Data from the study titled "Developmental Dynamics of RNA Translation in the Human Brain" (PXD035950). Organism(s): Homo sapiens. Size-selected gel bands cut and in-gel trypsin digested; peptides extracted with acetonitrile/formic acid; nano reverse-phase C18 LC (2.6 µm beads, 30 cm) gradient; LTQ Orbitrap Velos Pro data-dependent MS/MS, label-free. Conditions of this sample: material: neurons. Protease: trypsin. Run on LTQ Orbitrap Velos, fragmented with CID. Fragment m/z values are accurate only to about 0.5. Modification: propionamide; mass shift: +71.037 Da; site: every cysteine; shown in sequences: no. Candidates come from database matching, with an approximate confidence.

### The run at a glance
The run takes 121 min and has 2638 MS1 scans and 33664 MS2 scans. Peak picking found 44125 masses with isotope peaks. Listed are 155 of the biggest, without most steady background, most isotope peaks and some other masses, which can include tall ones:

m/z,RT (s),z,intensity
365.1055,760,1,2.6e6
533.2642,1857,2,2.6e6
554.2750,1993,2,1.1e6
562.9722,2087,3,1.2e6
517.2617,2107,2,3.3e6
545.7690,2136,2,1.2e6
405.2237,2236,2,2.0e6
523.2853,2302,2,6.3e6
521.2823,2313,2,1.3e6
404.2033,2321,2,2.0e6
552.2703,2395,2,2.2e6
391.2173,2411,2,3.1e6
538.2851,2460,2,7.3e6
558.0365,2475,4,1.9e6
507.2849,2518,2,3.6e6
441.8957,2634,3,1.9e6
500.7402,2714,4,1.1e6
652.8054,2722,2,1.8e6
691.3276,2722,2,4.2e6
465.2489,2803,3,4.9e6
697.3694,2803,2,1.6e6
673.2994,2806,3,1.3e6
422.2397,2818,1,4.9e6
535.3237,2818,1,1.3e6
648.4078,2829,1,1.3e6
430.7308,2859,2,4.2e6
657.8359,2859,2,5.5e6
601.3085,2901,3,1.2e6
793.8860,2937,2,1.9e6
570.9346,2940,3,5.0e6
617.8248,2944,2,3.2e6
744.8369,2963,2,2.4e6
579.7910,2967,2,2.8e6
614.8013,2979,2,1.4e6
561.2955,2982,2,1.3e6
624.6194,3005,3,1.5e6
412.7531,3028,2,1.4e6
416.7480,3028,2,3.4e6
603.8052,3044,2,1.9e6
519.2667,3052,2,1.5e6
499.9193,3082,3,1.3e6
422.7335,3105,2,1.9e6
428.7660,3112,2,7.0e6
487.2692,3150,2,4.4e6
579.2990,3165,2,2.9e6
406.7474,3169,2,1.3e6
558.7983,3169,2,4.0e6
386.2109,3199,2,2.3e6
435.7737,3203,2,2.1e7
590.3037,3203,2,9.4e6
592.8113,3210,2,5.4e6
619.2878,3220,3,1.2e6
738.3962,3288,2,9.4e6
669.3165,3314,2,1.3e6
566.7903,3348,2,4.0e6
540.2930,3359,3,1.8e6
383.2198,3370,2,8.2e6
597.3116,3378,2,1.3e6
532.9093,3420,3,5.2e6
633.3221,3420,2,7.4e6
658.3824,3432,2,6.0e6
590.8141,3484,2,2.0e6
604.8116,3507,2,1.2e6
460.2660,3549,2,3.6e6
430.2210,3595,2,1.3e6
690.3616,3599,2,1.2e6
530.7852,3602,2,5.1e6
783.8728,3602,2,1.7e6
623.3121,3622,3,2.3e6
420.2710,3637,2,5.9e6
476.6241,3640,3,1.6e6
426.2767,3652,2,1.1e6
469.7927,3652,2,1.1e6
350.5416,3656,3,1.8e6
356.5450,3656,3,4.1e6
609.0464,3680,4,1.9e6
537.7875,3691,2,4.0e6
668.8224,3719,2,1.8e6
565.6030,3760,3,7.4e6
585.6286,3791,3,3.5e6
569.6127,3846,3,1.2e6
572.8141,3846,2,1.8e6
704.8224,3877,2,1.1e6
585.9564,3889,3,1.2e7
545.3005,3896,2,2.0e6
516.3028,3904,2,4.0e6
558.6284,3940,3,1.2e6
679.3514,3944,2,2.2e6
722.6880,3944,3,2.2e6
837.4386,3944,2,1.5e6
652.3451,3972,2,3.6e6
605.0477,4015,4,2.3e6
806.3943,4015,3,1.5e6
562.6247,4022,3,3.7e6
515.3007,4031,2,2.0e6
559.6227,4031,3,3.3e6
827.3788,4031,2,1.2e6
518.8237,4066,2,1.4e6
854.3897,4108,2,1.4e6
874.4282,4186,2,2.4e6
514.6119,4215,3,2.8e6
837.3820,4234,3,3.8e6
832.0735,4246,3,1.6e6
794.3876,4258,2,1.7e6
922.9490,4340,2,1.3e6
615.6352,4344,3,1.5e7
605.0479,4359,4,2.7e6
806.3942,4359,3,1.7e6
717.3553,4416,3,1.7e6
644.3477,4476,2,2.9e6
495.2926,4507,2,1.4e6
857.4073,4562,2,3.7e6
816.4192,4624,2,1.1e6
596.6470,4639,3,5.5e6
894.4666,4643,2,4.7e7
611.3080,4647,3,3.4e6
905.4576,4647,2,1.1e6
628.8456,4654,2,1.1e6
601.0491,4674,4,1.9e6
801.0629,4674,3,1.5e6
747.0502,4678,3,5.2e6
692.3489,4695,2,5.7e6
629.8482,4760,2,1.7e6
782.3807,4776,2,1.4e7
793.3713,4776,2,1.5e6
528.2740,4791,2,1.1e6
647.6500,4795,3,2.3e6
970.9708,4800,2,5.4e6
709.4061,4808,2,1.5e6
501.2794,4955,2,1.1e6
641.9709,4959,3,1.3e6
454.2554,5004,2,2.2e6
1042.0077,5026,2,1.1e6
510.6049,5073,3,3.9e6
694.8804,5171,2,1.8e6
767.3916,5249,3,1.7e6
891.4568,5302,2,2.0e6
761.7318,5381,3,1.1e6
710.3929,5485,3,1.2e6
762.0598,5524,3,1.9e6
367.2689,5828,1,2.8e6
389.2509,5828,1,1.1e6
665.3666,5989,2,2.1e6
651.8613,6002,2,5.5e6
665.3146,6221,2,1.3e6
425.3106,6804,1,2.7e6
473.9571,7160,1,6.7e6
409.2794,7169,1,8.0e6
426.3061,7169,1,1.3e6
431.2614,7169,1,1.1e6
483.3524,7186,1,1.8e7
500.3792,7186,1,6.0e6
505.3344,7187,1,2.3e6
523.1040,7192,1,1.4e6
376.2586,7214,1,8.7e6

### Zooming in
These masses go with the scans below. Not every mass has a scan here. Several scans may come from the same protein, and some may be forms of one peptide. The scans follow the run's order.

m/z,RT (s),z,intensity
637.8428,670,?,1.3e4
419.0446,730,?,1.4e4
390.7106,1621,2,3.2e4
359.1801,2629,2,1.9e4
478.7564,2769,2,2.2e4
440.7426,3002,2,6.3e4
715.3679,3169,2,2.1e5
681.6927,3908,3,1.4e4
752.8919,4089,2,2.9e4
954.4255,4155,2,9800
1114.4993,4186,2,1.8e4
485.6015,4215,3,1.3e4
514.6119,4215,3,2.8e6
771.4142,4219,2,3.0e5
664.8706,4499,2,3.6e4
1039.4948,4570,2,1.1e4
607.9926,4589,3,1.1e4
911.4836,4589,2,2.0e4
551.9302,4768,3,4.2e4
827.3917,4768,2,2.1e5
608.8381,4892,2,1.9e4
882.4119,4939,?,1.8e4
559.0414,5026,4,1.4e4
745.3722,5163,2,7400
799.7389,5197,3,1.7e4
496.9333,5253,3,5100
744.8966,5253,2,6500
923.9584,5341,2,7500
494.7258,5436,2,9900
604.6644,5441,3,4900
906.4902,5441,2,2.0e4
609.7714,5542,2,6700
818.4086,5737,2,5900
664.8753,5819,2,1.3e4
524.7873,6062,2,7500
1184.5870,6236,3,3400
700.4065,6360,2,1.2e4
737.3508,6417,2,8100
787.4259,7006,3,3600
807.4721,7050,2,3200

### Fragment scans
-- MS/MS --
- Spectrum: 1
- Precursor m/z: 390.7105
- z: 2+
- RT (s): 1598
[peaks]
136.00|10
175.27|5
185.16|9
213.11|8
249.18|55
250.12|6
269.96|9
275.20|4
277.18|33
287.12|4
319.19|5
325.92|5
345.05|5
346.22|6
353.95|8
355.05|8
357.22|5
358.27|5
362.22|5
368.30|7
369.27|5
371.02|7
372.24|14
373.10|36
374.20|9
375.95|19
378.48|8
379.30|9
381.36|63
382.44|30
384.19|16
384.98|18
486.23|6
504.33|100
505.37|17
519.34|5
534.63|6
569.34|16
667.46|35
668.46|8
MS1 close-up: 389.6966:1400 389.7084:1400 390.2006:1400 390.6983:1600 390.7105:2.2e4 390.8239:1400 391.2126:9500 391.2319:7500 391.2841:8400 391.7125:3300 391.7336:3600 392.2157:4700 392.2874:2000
Sequence: LVPPPEE
Confidence: 80%
Other contenders: none found
Peak identities: 504.33 b5; 381.36 prec-H2O 2+; 667.46 y6; 277.18 y2; 505.37 b5 isotope; 374.20 y3; 379.30 a4; 185.16 a2; 213.11 b2; 668.46 y6 isotope

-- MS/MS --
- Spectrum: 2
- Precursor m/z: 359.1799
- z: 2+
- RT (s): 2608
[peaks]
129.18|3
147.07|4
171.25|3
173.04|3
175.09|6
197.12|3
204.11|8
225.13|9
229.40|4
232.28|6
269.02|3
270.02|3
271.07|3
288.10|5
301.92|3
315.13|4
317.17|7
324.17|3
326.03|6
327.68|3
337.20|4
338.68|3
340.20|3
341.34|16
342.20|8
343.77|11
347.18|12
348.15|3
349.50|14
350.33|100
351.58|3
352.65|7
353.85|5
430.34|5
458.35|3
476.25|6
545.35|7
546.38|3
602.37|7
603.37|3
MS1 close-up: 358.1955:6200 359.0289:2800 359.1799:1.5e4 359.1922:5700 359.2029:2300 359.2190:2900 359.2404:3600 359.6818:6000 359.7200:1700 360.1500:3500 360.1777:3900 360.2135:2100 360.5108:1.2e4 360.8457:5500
Sequence: unknown

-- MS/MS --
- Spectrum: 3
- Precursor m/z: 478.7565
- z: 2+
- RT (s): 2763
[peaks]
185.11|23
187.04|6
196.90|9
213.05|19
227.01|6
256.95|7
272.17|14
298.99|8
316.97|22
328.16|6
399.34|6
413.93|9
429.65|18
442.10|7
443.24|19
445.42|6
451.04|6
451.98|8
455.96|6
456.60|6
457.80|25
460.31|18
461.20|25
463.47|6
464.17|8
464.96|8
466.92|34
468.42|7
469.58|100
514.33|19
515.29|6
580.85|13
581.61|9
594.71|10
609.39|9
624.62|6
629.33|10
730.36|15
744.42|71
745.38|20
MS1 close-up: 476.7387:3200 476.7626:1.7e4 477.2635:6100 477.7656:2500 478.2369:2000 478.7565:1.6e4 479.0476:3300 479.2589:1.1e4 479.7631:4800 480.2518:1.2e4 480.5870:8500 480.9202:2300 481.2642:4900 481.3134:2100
Sequence: VLDDPELR
Confidence: 98%
Other contenders: none found
Peak identities: 469.58 prec-H2O 2+; 744.42 y6; 185.11 a2; 745.38 y6 isotope; 213.05 b2; 514.33 y4; 443.24 b4; 629.33 y5; 515.29 y4 isotope; 328.16 b3; 399.34 y3-H2O

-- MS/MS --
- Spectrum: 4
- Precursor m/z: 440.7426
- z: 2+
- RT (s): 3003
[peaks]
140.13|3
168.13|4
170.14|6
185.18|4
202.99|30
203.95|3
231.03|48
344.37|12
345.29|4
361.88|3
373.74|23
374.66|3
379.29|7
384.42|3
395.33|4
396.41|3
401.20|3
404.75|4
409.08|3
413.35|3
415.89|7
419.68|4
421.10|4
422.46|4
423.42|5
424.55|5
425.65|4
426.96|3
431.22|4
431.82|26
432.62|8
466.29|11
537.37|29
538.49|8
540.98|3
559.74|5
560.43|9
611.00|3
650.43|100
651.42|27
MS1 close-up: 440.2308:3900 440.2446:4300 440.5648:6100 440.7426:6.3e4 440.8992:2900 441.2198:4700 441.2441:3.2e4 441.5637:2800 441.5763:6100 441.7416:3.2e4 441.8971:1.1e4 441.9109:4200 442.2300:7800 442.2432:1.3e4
Sequence: TELAAFTK
Confidence: 95%
Other contenders: none found
Peak identities: 650.43 y6; 231.03 b2; 202.99 a2; 537.37 y5; 651.42 y6 isotope; 431.82 prec-H2O 2+; 344.37 b3; 466.29 y4; 538.49 y5 isotope; 395.33 y3

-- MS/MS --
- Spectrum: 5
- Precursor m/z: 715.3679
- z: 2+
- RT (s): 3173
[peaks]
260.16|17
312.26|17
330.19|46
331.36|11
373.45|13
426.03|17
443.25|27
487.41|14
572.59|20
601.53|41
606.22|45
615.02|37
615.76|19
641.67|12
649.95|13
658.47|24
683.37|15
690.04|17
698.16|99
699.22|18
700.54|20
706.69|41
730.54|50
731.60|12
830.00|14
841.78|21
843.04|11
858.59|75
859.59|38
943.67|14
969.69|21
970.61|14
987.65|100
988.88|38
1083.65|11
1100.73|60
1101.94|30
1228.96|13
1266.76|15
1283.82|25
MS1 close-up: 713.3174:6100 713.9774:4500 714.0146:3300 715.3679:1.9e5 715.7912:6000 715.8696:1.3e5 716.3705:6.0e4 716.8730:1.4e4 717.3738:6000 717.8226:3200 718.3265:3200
Sequence: NSQLEQENNLLK
Confidence: 99%
Other contenders: none found
Peak identities: 987.65 y8; 858.59 y7; 1100.73 y9; 730.54 y6; 330.19 b3; 706.69 prec-H2O 2+; 601.53 y5; 859.59 y7 isotope; 615.02 y10 2+; 443.25 b4; 1283.82 b11; 658.47 y11 2+; 969.69 y8-H2O; 700.54 b6; 572.59 b5; 260.16 y2; 312.26 b3-H2O; 1266.76 b11-NH3; 683.37 b6-NH3; 487.41 y4; 970.61 y8-H2O isotope; 943.67 b8; 1228.96 y10; 373.45 y3; 731.60 y6 isotope; 1083.65 y9-NH3

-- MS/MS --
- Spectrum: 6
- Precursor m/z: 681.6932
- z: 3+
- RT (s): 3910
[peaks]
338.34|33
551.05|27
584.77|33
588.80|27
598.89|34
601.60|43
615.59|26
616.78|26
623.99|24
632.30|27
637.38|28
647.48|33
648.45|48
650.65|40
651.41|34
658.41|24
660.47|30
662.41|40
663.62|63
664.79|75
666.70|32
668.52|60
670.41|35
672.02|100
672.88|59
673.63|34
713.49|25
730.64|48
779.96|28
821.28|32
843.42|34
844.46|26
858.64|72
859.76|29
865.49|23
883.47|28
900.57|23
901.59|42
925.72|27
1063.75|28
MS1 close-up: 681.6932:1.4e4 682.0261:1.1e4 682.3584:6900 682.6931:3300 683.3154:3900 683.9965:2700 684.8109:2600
Compared with scan 5, the neutral mass is about 613.34 Da heavier. The peaks in common include that scan's y5, y6, y7 and y11 2+.
Sequence: ELIEKN[Deamidated]SQLEQENNLLK
Confidence: 65%
Other contenders: ELIEKNSQ[Deamidated]LEQENNLLK (confidence 25%)
Peak identities for the first candidate: 858.64 y7; 730.64 y6; 601.60 y5; 338.34 b3-H2O; 859.76 y7 isotope; 779.96 y13 2+; 925.72 b8-H2O; 551.05 y9 2+; 658.41 y11 2+

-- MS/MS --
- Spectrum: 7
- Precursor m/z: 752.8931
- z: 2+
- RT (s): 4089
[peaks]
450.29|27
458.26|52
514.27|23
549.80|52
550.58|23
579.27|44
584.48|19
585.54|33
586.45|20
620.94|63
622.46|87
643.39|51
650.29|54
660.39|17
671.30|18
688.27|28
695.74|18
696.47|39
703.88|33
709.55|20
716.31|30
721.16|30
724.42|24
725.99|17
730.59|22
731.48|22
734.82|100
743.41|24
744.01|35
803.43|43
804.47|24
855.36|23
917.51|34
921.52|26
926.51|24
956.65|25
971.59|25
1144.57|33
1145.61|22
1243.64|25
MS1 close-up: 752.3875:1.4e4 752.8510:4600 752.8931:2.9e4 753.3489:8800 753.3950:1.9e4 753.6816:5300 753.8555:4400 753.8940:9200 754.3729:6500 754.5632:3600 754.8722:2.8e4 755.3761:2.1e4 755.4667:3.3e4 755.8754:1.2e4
Sequence: SAQILASALAEM[Oxidation]QR
Confidence: 90%
Other contenders: none found
Peak identities: 650.29 y5; 579.27 y4; 744.01 prec-H2O 2+; 450.29 y3; 921.52 y8; 926.51 b10; 724.42 b8-H2O; 855.36 b9; 709.55 y13 2+; 584.48 b6; 671.30 b7

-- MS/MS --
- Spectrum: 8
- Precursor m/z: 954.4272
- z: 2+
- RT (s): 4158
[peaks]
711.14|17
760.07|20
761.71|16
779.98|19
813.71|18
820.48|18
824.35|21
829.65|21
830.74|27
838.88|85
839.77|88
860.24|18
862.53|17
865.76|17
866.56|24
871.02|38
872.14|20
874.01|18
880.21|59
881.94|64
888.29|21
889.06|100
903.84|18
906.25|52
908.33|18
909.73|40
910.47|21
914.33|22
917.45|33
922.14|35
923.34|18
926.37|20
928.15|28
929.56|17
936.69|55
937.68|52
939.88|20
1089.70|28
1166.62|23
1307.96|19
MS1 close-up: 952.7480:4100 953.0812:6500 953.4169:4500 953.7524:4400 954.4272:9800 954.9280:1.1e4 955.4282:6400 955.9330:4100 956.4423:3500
Sequence: AMLSGPGQFAENETNEVN
Confidence: 45%
Other contenders: none found
Peak identities: 1089.70 b11; 1166.62 y10

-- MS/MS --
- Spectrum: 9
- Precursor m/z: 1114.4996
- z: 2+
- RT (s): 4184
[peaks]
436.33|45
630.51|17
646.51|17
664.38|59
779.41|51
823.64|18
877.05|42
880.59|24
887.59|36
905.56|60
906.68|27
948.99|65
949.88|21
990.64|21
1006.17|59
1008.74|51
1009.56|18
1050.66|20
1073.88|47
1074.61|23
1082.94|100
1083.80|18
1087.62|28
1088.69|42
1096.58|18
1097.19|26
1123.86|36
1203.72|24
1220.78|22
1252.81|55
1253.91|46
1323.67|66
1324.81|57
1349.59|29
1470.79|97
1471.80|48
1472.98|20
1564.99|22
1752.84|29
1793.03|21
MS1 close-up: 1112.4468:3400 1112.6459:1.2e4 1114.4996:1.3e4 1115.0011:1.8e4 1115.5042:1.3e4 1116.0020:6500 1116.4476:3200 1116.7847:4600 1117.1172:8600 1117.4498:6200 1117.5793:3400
Sequence: AM[Oxidation]LSGPGQFAENETN[Deamidated]EVNFR
Confidence: 80%
Other contenders: AM[Oxidation]LSGPGQFAEN[Deamidated]ETNEVNFR (confidence 15%)
Peak identities for the first candidate: 1470.79 y12; 1323.67 y11; 948.99 y17 2+; 905.56 b9; 664.38 y5; 1324.81 y11 isotope; 1252.81 y10; 779.41 y6; 1471.80 y12 isotope; 1253.91 y10 isotope; 436.33 y3; 877.05 y15 2+; 887.59 b9-H2O; 1123.86 y9; 1752.84 y15; 1087.62 b11-H2O; 906.68 b9 isotope; 880.59 y7; 1564.99 b15; 1793.03 b17 or y16-NH3; 646.51 y5-H2O; 630.51 b7

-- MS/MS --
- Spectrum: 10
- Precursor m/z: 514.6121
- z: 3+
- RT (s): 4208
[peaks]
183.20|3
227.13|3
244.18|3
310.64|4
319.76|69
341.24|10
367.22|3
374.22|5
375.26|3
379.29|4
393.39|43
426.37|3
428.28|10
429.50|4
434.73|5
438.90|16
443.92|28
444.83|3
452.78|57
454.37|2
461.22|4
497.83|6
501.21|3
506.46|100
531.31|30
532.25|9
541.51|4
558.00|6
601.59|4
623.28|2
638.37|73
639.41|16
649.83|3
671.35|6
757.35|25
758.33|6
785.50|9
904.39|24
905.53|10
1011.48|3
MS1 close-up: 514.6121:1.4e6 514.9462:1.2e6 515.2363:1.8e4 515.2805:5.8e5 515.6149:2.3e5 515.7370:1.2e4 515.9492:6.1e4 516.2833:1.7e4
Sequence: SKESVPEFPLSPPK
Confidence: 99%
Other contenders: none found
Peak identities: 506.46 y9 2+; 638.37 y6; 319.76 y6 2+; 452.78 b8 2+; 393.39 y7 2+; 531.31 b5; 443.92 b8-H2O 2+; 757.35 b7; 904.39 b8; 639.41 y6 isotope; 341.24 y3; 428.28 y4; 905.53 b8 isotope; 785.50 y7; 532.25 b5 isotope; 558.00 b10 2+; 758.33 b7 isotope; 379.29 b7 2+; 601.59 b11 2+; 649.83 b12 2+; 244.18 y2; 501.21 b9 2+; 1011.48 y9; 227.13 y2-NH3

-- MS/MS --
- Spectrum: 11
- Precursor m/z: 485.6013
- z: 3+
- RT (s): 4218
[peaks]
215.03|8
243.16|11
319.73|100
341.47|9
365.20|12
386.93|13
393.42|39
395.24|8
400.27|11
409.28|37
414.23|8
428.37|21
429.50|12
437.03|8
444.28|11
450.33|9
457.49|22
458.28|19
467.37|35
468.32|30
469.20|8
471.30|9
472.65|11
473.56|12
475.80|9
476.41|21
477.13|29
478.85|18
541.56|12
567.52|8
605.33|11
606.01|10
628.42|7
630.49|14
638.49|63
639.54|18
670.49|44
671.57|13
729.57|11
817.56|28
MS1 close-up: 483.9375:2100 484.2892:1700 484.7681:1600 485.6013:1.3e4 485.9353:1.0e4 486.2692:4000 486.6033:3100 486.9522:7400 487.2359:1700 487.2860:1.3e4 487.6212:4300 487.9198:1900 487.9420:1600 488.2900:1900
Against scan 10, the neutral mass is about 87.03 Da lighter. The two peak together, so the shorter may have broken off the longer in the ion source. Recurring here: that scan's y3, y4, y6, y6 2+ and y7 2+. Moved by the same mass, divided by the ion's charge: scan 10's b5 to 444.28 (b4 here), b7 to 670.49 (b6 here), b8 to 817.56 (b7 here), b8 2+ to 409.28 (b7 2+ here).
Sequence: KESVPEFPLSPPK
Confidence: 99%
Other contenders: none found
Peak identities: 319.73 y6 2+; 638.49 y6; 670.49 b6; 393.42 y7 2+; 409.28 b7 2+; 817.56 b7; 428.37 y4; 639.54 y6 isotope; 671.57 b6 isotope; 541.56 y5 or b5; 444.28 b4; 341.47 y3; 215.03 y4 2+

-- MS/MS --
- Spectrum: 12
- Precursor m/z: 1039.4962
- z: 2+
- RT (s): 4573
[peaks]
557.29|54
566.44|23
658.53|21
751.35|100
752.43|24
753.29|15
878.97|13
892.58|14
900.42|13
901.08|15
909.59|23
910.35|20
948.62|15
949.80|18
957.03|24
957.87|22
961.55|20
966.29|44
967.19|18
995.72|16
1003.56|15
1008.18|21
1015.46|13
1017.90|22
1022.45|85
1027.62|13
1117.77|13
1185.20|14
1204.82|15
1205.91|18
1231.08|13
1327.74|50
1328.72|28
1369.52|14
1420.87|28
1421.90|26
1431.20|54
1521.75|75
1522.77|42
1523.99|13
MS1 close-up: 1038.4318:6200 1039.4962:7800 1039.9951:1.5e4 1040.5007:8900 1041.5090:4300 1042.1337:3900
Sequence: FRFDGQPINETDTPAQLE
Confidence: 99%
Other contenders: none found
Peak identities: 751.35 b6; 1521.75 b13; 557.29 y5; 1327.74 y12; 966.29 y17 2+ or b17 2+; 1522.77 b13 isotope; 1420.87 b12; 1328.72 y12 isotope; 1421.90 b12 isotope; 752.43 b6 isotope; 566.44 b4; 909.59 b16 2+; 658.53 y6; 961.55 b8; 1003.56 y9; 1204.82 b10; 1117.77 y10

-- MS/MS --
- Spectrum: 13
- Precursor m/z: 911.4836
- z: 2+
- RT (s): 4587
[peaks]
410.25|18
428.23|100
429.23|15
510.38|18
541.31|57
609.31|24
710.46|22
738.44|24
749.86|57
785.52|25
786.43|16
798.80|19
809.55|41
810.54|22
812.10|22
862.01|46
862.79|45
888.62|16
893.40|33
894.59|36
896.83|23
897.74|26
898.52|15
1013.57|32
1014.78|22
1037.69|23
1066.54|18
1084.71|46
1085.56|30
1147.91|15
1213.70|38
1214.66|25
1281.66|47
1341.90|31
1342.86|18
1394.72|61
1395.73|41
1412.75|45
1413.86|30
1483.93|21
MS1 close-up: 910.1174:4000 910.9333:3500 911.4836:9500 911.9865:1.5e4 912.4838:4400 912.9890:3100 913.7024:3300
Sequence: VPAAAAQEAVEEDIPIAK
Confidence: 99%
Other contenders: none found
Peak identities: 428.23 y4; 1394.72 b14; 541.31 y5; 1281.66 b13; 862.01 y17 2+; 1084.71 y10; 1412.75 y13; 1395.73 b14 isotope; 809.55 b9; 1213.70 y11; 1013.57 y9; 1341.90 y12; 1413.86 y13 isotope; 1085.56 y10 isotope; 785.52 y7; 1214.66 y11 isotope; 738.44 b8; 609.31 b7; 1037.69 b11; 810.54 b9 isotope; 710.46 a8; 1483.93 y14; 410.25 b5; 1342.86 y12 isotope; 786.43 y7 isotope; 429.23 y4 isotope

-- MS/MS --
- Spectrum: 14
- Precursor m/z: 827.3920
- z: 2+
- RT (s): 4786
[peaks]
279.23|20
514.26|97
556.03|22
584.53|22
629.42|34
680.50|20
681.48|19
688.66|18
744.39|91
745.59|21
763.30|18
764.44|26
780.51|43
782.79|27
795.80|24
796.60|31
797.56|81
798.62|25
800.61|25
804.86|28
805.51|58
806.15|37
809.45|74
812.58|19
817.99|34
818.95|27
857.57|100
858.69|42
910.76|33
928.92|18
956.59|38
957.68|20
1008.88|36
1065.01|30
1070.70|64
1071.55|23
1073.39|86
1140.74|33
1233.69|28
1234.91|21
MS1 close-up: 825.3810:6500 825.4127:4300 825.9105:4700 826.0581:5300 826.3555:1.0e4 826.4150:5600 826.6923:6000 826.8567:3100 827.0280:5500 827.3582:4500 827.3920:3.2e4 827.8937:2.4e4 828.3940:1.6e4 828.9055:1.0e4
Compared with scan 3, this peptide measures about 697.27 Da heavier. Shared peaks include that scan's y4, y5 and y6. Shifted by that mass: scan 3's b2 to 910.76 (b8 here), b4 to 1140.74 (b10 here).
Sequence: DYAAYNVLDDPELR
Confidence: 99%
Other contenders: none found
Peak identities: 857.57 y7; 514.26 y4; 744.39 y6; 797.56 b7; 1070.70 y9; 858.69 y7 isotope; 956.59 y8; 817.99 prec-H2O 2+; 629.42 y5; 910.76 b8; 1140.74 b10; 1233.69 y10; 798.62 b7 isotope; 1071.55 y9 isotope; 584.53 b5; 680.50 b6-H2O; 957.68 y8 isotope; 279.23 b2; 688.66 y12 2+

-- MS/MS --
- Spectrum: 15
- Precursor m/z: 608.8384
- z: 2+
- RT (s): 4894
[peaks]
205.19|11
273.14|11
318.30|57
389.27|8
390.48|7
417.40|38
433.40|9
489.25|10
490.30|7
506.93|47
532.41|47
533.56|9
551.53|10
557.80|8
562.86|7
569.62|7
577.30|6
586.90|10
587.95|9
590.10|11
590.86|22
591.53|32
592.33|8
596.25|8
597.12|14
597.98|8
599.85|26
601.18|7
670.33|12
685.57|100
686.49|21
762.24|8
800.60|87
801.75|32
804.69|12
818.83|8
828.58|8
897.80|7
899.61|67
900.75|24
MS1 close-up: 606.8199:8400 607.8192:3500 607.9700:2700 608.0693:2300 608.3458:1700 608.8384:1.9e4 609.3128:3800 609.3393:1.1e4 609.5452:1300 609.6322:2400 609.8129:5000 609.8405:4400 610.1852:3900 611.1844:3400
Sequence: GFIVDPVSNLR
Confidence: 99%
Other contenders: none found
Peak identities: 685.57 y6; 800.60 y7; 899.61 y8; 318.30 b3; 532.41 b5; 506.93 y9 2+; 417.40 b4; 801.75 y7 isotope; 599.85 prec-H2O 2+; 900.75 y8 isotope; 686.49 y6 isotope; 205.19 b2; 489.25 y4; 533.56 b5 isotope; 389.27 a4

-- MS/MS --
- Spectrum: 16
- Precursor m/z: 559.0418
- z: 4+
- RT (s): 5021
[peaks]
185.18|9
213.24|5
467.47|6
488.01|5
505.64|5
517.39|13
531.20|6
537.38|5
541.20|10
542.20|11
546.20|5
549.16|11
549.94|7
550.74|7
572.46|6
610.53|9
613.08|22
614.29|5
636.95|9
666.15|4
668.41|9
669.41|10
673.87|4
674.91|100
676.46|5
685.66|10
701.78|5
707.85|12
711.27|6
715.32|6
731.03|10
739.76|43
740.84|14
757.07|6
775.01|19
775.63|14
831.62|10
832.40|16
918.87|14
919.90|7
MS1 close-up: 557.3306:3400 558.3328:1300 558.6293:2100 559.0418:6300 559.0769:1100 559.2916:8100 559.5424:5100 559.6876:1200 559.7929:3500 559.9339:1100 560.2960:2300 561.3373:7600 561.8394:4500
Sequence: LVNACLAEELPHIHAFEQK
Confidence: 99%
Other contenders: none found
Peak identities: 674.91 y11 2+; 739.76 y12 2+; 613.08 b11 2+ or y15 3+; 775.01 y13 2+; 918.87 y15 2+; 831.62 y14 2+; 668.41 b6-NH3 or y17-H2O 3+; 610.53 y10 2+; 185.18 a2; 572.46 b5; 213.24 b2

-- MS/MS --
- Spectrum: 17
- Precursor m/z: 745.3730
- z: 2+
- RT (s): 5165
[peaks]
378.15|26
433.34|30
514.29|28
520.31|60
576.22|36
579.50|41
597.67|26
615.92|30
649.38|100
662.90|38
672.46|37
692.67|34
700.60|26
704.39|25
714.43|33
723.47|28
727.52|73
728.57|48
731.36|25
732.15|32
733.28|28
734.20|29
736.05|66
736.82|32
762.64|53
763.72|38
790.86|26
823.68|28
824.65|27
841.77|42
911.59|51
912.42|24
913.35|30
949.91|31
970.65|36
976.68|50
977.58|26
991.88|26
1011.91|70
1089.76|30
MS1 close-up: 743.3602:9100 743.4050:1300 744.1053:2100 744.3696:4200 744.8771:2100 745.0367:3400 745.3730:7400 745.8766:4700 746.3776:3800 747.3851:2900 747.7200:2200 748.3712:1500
Sequence: EGDVLTLLESERE
Confidence: 99%
Other contenders: none found
Peak identities: 649.38 y5; 520.31 y4; 762.64 y6; 976.68 y8; 841.77 b8; 970.65 b9; 1089.76 y9; 433.34 y3; 823.68 b8-H2O; 514.29 b5; 700.60 a7; 977.58 y8 isotope

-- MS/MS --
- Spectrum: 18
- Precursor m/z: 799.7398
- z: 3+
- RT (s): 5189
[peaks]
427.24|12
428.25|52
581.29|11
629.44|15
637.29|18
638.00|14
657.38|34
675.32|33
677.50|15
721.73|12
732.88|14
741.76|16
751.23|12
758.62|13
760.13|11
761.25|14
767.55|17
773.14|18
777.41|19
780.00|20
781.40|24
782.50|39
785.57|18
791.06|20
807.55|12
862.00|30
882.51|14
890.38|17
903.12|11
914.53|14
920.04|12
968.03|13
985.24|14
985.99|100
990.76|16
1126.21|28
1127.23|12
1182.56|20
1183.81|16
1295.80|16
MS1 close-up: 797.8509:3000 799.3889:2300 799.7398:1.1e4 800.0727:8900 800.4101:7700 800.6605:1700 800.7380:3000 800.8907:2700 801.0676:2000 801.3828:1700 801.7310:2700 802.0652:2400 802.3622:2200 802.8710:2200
Against scan 13, the neutral mass is about 575.24 Da heavier. Recurring here: scan 13's y4, y7 and y17 2+.
Sequence: GGVM[Oxidation]SGAVPAAAAQEAVEEDIPIAK
Confidence: 80%
Other contenders: none found
Peak identities: 428.25 y4; 657.38 b15 2+; 675.32 b8; 862.00 y17 2+; 1126.21 b24 2+; 785.57 y7; 914.53 y8 or b11; 920.04 b20-H2O 2+

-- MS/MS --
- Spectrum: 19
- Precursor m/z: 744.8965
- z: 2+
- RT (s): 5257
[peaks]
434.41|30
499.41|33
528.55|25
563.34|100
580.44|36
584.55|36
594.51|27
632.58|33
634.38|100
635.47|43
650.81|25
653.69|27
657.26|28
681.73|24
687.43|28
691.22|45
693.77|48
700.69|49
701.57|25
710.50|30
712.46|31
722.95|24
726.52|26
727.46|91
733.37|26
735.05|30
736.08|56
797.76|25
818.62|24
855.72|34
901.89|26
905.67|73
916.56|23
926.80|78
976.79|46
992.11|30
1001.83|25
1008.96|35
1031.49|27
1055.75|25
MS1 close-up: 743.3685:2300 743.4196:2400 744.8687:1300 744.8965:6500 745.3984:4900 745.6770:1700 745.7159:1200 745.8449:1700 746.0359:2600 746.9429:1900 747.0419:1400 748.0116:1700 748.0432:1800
Compared with scan 7, the neutral mass is about 15.99 Da lighter. The peaks in common include scan 7's b6, b9 and b10. Moved by the same mass: that scan's y3 to 434.41, y4 to 563.34, y5 to 634.38, y8 to 905.67.
Sequence: SAQILASALAEMQR
Confidence: 99%
Other contenders: none found
Peak identities: 563.34 y4; 634.38 y5; 926.80 b10; 905.67 y8; 736.08 prec-H2O 2+; 976.79 y9; 635.47 y5 isotope; 584.55 b6; 855.72 b9; 434.41 y3; 653.69 b7-H2O; 1055.75 b11; 818.62 y7

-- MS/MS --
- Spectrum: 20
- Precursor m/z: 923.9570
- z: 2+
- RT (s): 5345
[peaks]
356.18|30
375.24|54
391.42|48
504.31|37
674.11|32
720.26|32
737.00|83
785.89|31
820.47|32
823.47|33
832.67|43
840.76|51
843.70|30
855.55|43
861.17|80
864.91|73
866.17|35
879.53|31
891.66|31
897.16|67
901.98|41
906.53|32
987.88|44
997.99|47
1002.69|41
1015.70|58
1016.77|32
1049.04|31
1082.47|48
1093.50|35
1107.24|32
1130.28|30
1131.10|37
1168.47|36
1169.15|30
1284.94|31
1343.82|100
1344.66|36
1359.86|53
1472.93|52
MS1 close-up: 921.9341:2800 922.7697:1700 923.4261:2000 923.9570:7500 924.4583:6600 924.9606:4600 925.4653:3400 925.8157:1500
Sequence: YVQLPADEVDTQLLQD
Confidence: 30%
Other contenders: none found
Peak identities: 1343.82 y12; 1015.70 b9; 375.24 y3; 1359.86 b12; 1472.93 b13; 391.42 b3; 832.67 y7; 504.31 b4; 1344.66 y12 isotope; 1016.77 b9 isotope

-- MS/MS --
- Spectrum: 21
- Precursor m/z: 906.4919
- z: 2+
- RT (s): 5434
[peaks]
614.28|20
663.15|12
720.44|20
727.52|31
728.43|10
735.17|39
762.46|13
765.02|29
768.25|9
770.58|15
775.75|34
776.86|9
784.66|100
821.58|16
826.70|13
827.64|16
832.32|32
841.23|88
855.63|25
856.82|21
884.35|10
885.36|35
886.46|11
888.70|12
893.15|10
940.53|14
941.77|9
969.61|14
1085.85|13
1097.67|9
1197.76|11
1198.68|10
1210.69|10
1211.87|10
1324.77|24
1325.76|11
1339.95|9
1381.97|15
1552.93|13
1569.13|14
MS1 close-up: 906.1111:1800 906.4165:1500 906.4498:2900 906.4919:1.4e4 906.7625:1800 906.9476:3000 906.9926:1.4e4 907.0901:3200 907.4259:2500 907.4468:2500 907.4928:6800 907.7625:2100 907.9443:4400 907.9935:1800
Sequence: KLEDQLQGGQLEEVIL
Confidence: 99%
Other contenders: none found
Peak identities: 784.66 b14 2+; 841.23 b15 2+; 735.17 b13 2+; 727.52 b6; 855.63 b7; 614.28 b5; 827.64 a7; 969.61 b9; 940.53 y9-NH3; 1085.85 y10; 1552.93 y14-H2O; 1210.69 b11; 728.43 b6 isotope; 1097.67 b10; 1339.95 b12

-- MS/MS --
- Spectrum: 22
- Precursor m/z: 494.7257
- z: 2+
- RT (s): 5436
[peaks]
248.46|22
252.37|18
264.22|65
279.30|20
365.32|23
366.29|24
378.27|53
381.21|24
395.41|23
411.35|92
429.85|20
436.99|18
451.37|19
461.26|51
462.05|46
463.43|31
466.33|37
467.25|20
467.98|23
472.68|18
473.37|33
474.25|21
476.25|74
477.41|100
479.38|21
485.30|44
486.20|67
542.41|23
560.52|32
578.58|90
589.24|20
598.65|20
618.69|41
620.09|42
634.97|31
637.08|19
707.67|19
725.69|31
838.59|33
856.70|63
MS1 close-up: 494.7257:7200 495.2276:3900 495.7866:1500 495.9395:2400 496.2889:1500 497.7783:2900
Sequence: TEFLSFMN
Confidence: 90%
Other contenders: none found
Peak identities: 411.35 y3; 578.58 b5; 486.20 prec-H2O 2+; 264.22 y2; 856.70 b7; 378.27 b3; 560.52 b5-H2O; 725.69 b6; 707.67 b6-H2O

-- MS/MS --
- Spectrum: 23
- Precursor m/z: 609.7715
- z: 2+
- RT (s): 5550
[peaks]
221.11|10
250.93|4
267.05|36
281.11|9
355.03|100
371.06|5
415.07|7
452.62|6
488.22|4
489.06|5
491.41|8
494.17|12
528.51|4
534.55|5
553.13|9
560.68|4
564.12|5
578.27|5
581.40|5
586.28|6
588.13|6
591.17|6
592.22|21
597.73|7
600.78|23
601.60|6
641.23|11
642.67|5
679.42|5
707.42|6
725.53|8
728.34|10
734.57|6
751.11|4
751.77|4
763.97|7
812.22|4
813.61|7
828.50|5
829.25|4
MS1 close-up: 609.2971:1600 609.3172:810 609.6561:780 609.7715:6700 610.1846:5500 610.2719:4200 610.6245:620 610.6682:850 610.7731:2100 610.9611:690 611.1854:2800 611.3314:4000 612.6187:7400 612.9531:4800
Sequence: TEFLSFMNTE
Confidence: 45%
Other contenders: none found
Peak identities: 600.78 prec-H2O 2+; 494.17 y4; 641.23 y5; 728.34 y6; 491.41 b4; 725.53 b6; 707.42 b6-H2O; 578.27 b5

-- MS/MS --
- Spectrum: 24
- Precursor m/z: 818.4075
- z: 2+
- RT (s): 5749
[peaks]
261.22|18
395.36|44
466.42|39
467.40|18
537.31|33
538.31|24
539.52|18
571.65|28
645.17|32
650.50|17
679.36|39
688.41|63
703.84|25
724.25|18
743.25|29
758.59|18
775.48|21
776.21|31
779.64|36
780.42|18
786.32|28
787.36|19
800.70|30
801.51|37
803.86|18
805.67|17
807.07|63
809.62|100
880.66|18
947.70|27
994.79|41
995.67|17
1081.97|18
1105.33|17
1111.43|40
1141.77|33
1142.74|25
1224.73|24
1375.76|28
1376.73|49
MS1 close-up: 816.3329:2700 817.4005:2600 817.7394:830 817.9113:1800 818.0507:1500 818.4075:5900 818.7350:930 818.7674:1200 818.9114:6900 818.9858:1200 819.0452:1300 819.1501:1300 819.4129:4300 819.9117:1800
Against scan 4, this peptide measures about 755.33 Da heavier. Shared peaks include that scan's y3, y4, y5 and y6.
Sequence: FLSFM[Oxidation]NTELAAFTK
Confidence: 99%
Other contenders: none found
Peak identities: 809.62 prec-H2O 2+; 688.41 y12 2+; 395.36 y3; 994.79 y9; 466.42 y4; 779.64 y7; 1141.77 y10; 537.31 y5; 645.17 y11 2+; 1375.76 y12; 571.65 y10 2+; 1142.74 y10 isotope; 1224.73 b11-NH3; 261.22 b2; 880.66 y8; 995.67 y9 isotope; 650.50 y6

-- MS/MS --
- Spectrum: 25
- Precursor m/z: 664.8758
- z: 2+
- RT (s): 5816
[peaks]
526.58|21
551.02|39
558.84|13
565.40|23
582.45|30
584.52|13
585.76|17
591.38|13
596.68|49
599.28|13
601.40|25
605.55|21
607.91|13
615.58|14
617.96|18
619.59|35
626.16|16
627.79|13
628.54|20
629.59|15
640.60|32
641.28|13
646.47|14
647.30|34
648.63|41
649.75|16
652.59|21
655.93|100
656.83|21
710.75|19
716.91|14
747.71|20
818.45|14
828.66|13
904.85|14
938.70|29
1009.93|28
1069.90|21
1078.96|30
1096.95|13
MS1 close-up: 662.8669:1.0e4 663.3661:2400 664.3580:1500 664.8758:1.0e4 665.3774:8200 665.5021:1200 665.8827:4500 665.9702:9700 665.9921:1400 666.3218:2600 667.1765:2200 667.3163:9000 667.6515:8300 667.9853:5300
Sequence: IQQLVQDIASLT
Confidence: 30%
Other contenders: none found
Peak identities: 655.93 prec-H2O 2+; 619.59 y6; 582.45 b5; 1078.96 b10-H2O; 938.70 b8; 1009.93 b9; 747.71 y7; 710.75 b6; 1096.95 b10; 828.66 y8-H2O

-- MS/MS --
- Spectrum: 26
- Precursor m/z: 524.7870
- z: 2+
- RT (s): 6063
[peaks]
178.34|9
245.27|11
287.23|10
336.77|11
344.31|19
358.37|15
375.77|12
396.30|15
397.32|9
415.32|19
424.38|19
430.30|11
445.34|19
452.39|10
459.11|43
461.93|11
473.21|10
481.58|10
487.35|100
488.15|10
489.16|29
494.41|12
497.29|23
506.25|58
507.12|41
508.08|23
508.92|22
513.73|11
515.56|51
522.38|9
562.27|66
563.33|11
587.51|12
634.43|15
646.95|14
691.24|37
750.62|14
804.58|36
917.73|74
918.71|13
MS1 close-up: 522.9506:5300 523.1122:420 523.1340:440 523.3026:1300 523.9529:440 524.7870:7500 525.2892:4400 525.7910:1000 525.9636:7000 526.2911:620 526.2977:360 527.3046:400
Sequence: ASGQAFELIL
Confidence: 99%
Other contenders: none found
Peak identities: 487.35 y4; 917.73 b9; 562.27 b6; 515.56 prec-H2O 2+; 691.24 b7; 804.58 b8; 344.31 b4; 415.32 b5; 358.37 y3; 634.43 y5; 918.71 b9 isotope; 245.27 y2; 563.33 b6 isotope; 488.15 y4 isotope

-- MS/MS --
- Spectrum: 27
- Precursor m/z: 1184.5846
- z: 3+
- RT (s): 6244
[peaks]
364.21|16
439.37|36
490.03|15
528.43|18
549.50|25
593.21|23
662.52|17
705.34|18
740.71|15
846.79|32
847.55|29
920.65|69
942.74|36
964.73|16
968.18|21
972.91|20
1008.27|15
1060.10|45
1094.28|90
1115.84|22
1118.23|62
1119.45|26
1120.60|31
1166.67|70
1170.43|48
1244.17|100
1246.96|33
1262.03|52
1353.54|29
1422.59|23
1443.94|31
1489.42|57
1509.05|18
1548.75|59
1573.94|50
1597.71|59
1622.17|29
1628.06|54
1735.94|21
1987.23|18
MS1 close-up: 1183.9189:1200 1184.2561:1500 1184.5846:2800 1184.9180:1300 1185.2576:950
Sequence: no confident match

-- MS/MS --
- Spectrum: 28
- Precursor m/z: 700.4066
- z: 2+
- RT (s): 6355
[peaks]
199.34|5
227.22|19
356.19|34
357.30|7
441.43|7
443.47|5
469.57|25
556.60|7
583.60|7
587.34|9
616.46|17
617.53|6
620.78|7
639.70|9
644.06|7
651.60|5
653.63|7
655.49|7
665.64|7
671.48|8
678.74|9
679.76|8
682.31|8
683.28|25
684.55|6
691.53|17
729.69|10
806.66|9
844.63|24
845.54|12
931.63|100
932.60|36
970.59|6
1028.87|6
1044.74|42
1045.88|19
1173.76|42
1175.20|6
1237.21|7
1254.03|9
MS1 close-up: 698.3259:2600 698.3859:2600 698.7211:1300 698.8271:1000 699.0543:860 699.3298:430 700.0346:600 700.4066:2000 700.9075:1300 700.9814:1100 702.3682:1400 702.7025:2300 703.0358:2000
Sequence: LLEISDLNELLK
Confidence: 99%
Other contenders: none found
Peak identities: 931.63 y8; 1044.74 y9; 1173.76 y10; 932.60 y8 isotope; 356.19 b3; 469.57 b4; 844.63 y7; 227.22 b2; 1045.88 y9 isotope; 616.46 y5; 691.53 prec-H2O 2+; 845.54 y7 isotope; 729.69 y6; 587.34 y10 2+; 671.48 b6; 441.43 a4; 357.30 b3 isotope; 644.06 y11 2+; 556.60 b5; 617.53 y5 isotope; 199.34 a2

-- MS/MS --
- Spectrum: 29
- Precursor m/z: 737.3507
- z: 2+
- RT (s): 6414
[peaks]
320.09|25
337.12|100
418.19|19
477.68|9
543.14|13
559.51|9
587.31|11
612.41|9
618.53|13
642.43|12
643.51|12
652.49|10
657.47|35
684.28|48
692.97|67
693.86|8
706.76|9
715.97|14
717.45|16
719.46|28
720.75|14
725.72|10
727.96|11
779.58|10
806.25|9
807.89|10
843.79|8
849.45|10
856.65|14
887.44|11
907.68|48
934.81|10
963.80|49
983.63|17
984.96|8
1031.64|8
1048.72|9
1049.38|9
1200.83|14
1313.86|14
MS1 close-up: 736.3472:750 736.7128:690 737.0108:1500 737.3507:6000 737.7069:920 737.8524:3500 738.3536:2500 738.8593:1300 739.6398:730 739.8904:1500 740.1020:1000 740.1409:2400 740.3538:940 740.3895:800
Sequence: TEFLSFMNTELAA
Confidence: 85%
Other contenders: none found
Peak identities: 983.63 y9; 1200.83 b10; 1313.86 b11; 856.65 b7; 618.53 y6; 725.72 b6

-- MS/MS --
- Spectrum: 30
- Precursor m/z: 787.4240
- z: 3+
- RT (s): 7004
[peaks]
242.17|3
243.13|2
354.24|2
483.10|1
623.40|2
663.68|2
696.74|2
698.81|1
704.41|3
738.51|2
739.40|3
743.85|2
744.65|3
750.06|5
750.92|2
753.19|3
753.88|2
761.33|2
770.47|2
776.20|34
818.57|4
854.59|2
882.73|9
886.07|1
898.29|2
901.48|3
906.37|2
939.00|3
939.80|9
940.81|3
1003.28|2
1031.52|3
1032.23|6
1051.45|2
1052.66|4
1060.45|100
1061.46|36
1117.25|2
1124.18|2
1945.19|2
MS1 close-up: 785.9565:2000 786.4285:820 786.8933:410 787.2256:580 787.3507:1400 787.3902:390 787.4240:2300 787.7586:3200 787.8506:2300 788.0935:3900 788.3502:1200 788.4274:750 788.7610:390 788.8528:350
Sequence: LQGGQLEEVILQAEHELNLAR
Confidence: 90%
Other contenders: none found
Peak identities: 1060.45 y19 2+; 882.73 y15 2+; 750.06 y20 3+; 1052.66 y9; 939.00 y16 2+; 744.65 y13-H2O 2+; 242.17 b2; 1031.52 y18 2+; 753.19 y13 2+; 1124.18 y20 2+

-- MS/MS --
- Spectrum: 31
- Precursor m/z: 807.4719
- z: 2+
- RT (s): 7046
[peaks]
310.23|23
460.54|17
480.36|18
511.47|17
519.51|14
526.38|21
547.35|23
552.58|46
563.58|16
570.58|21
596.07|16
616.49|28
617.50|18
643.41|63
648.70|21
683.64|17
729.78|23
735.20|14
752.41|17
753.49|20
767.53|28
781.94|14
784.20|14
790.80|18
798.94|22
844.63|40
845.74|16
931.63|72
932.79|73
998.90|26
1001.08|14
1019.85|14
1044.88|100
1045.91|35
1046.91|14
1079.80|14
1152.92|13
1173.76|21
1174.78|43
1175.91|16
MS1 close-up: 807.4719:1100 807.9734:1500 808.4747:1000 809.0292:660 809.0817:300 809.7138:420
Against scan 28, the neutral mass is about 214.13 Da heavier. The peaks in common include scan 28's y5, y6, y7, y8, y9 and y10. Shifted by that mass: that scan's b3 to 570.58 (b5 here), b4 to 683.64 (b6 here).
Sequence: LTLLEISDLNELLK
Confidence: 99%
Other contenders: none found
Peak identities: 1044.88 y9; 931.63 y8; 552.58 b5-H2O; 844.63 y7; 1045.91 y9 isotope; 616.49 y5; 998.90 b9; 729.78 y6; 310.23 b3-H2O; 798.94 prec-H2O 2+; 1173.76 y10; 570.58 b5; 683.64 b6; 845.74 y7 isotope

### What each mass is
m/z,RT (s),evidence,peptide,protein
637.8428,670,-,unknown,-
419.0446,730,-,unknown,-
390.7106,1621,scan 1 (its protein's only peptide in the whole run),LVPPPEE (uncertain),"COQ8A (or a close relative), if the peptide is right (rests on one peptide)"
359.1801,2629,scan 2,unknown,-
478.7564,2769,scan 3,VLDDPELR,GLRX5
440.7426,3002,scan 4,TELAAFTK,S100A11
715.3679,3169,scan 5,NSQLEQENNLLK,TSC22D1 (or a close relative)
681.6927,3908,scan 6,ELIEKN[Deamidated]SQLEQENNLLK (site uncertain),TSC22D1 (or a close relative)
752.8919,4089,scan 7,SAQILASALAEM[Oxidation]QR,MMP15
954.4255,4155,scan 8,AMLSGPGQFAENETNEVN (only a guess),"ELOC, if the peptide is right"
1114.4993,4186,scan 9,AM[Oxidation]LSGPGQFAENETN[Deamidated]EVNFR (site uncertain),ELOC
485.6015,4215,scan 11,KESVPEFPLSPPK,STMN1
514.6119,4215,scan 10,SKESVPEFPLSPPK,STMN1
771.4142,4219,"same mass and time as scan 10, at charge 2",SKESVPEFPLSPPK,STMN1
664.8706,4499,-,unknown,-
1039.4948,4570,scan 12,FRFDGQPINETDTPAQLE,SUMO3 (or a close relative)
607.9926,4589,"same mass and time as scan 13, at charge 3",VPAAAAQEAVEEDIPIAK,MRPL12
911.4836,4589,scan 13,VPAAAAQEAVEEDIPIAK,MRPL12
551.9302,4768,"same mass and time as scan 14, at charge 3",DYAAYNVLDDPELR,GLRX5
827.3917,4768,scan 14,DYAAYNVLDDPELR,GLRX5
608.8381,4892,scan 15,GFIVDPVSNLR,DSP
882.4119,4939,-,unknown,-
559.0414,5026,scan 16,LVNACLAEELPHIHAFEQK,BOLA2
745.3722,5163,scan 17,EGDVLTLLESERE,RPS28
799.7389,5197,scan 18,GGVM[Oxidation]SGAVPAAAAQEAVEEDIPIAK (uncertain),"MRPL12, if the peptide is right"
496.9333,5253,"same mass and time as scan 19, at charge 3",SAQILASALAEMQR,MMP15
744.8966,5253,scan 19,SAQILASALAEMQR,MMP15
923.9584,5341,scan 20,YVQLPADEVDTQLLQD (only a guess),"LSM2, if the peptide is right"
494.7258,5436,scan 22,TEFLSFMN,S100A11
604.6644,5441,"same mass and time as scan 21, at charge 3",KLEDQLQGGQLEEVIL,NDUFA5
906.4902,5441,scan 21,KLEDQLQGGQLEEVIL,NDUFA5
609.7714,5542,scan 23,TEFLSFMNTE (only a guess),"S100A11, if the peptide is right"
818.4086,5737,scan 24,FLSFM[Oxidation]NTELAAFTK,S100A11
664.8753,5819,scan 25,IQQLVQDIASLT (only a guess),"MRPL12, if the peptide is right"
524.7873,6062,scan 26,ASGQAFELIL,STMN1 (or a close relative)
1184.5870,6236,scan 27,unknown,-
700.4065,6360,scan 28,LLEISDLNELLK,MRPL12
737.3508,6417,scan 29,TEFLSFMNTELAA,S100A11
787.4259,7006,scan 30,LQGGQLEEVILQAEHELNLAR,NDUFA5
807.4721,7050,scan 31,LTLLEISDLNELLK,MRPL12

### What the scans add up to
- Scans 3 and 14: 2 peptides of Glutaredoxin-related protein 5, mitochondrial (GLRX5, Q86SX6). These scans cover residues 84-97 of its 157 residues.
- Scans 4, 22, 24 and 29: 4 peptides of Protein S100-A11 (S100A11, P31949). These scans cover residues 37-52 of its 105 residues. Scan 23 may belong here too.
- Scans 5 and 6: 2 peptides of Isoform 2 of TSC22 domain family protein 1 (TSC22D1, Q15714-2). These scans cover residues 83-99 of its 144 residues. Each could also come from a close relative.
- Scans 10, 11 and 26: 3 peptides of Stathmin (STMN1, P16949). These scans cover residues 15-24 and 28-41 of its 149 residues. 1 of the peptides could also come from a close relative.
- Scans 13, 28 and 31: 3 peptides of Large ribosomal subunit protein bL12m (MRPL12, P52815). These scans cover residues 74-87 and 108-125 of its 198 residues. Scans 18 and 25 may belong here too.
- Scans 21 and 30: 2 peptides of NADH dehydrogenase [ubiquinone] 1 alpha subcomplex subunit 5 (NDUFA5, Q16718). These scans cover residues 67-92 of its 116 residues.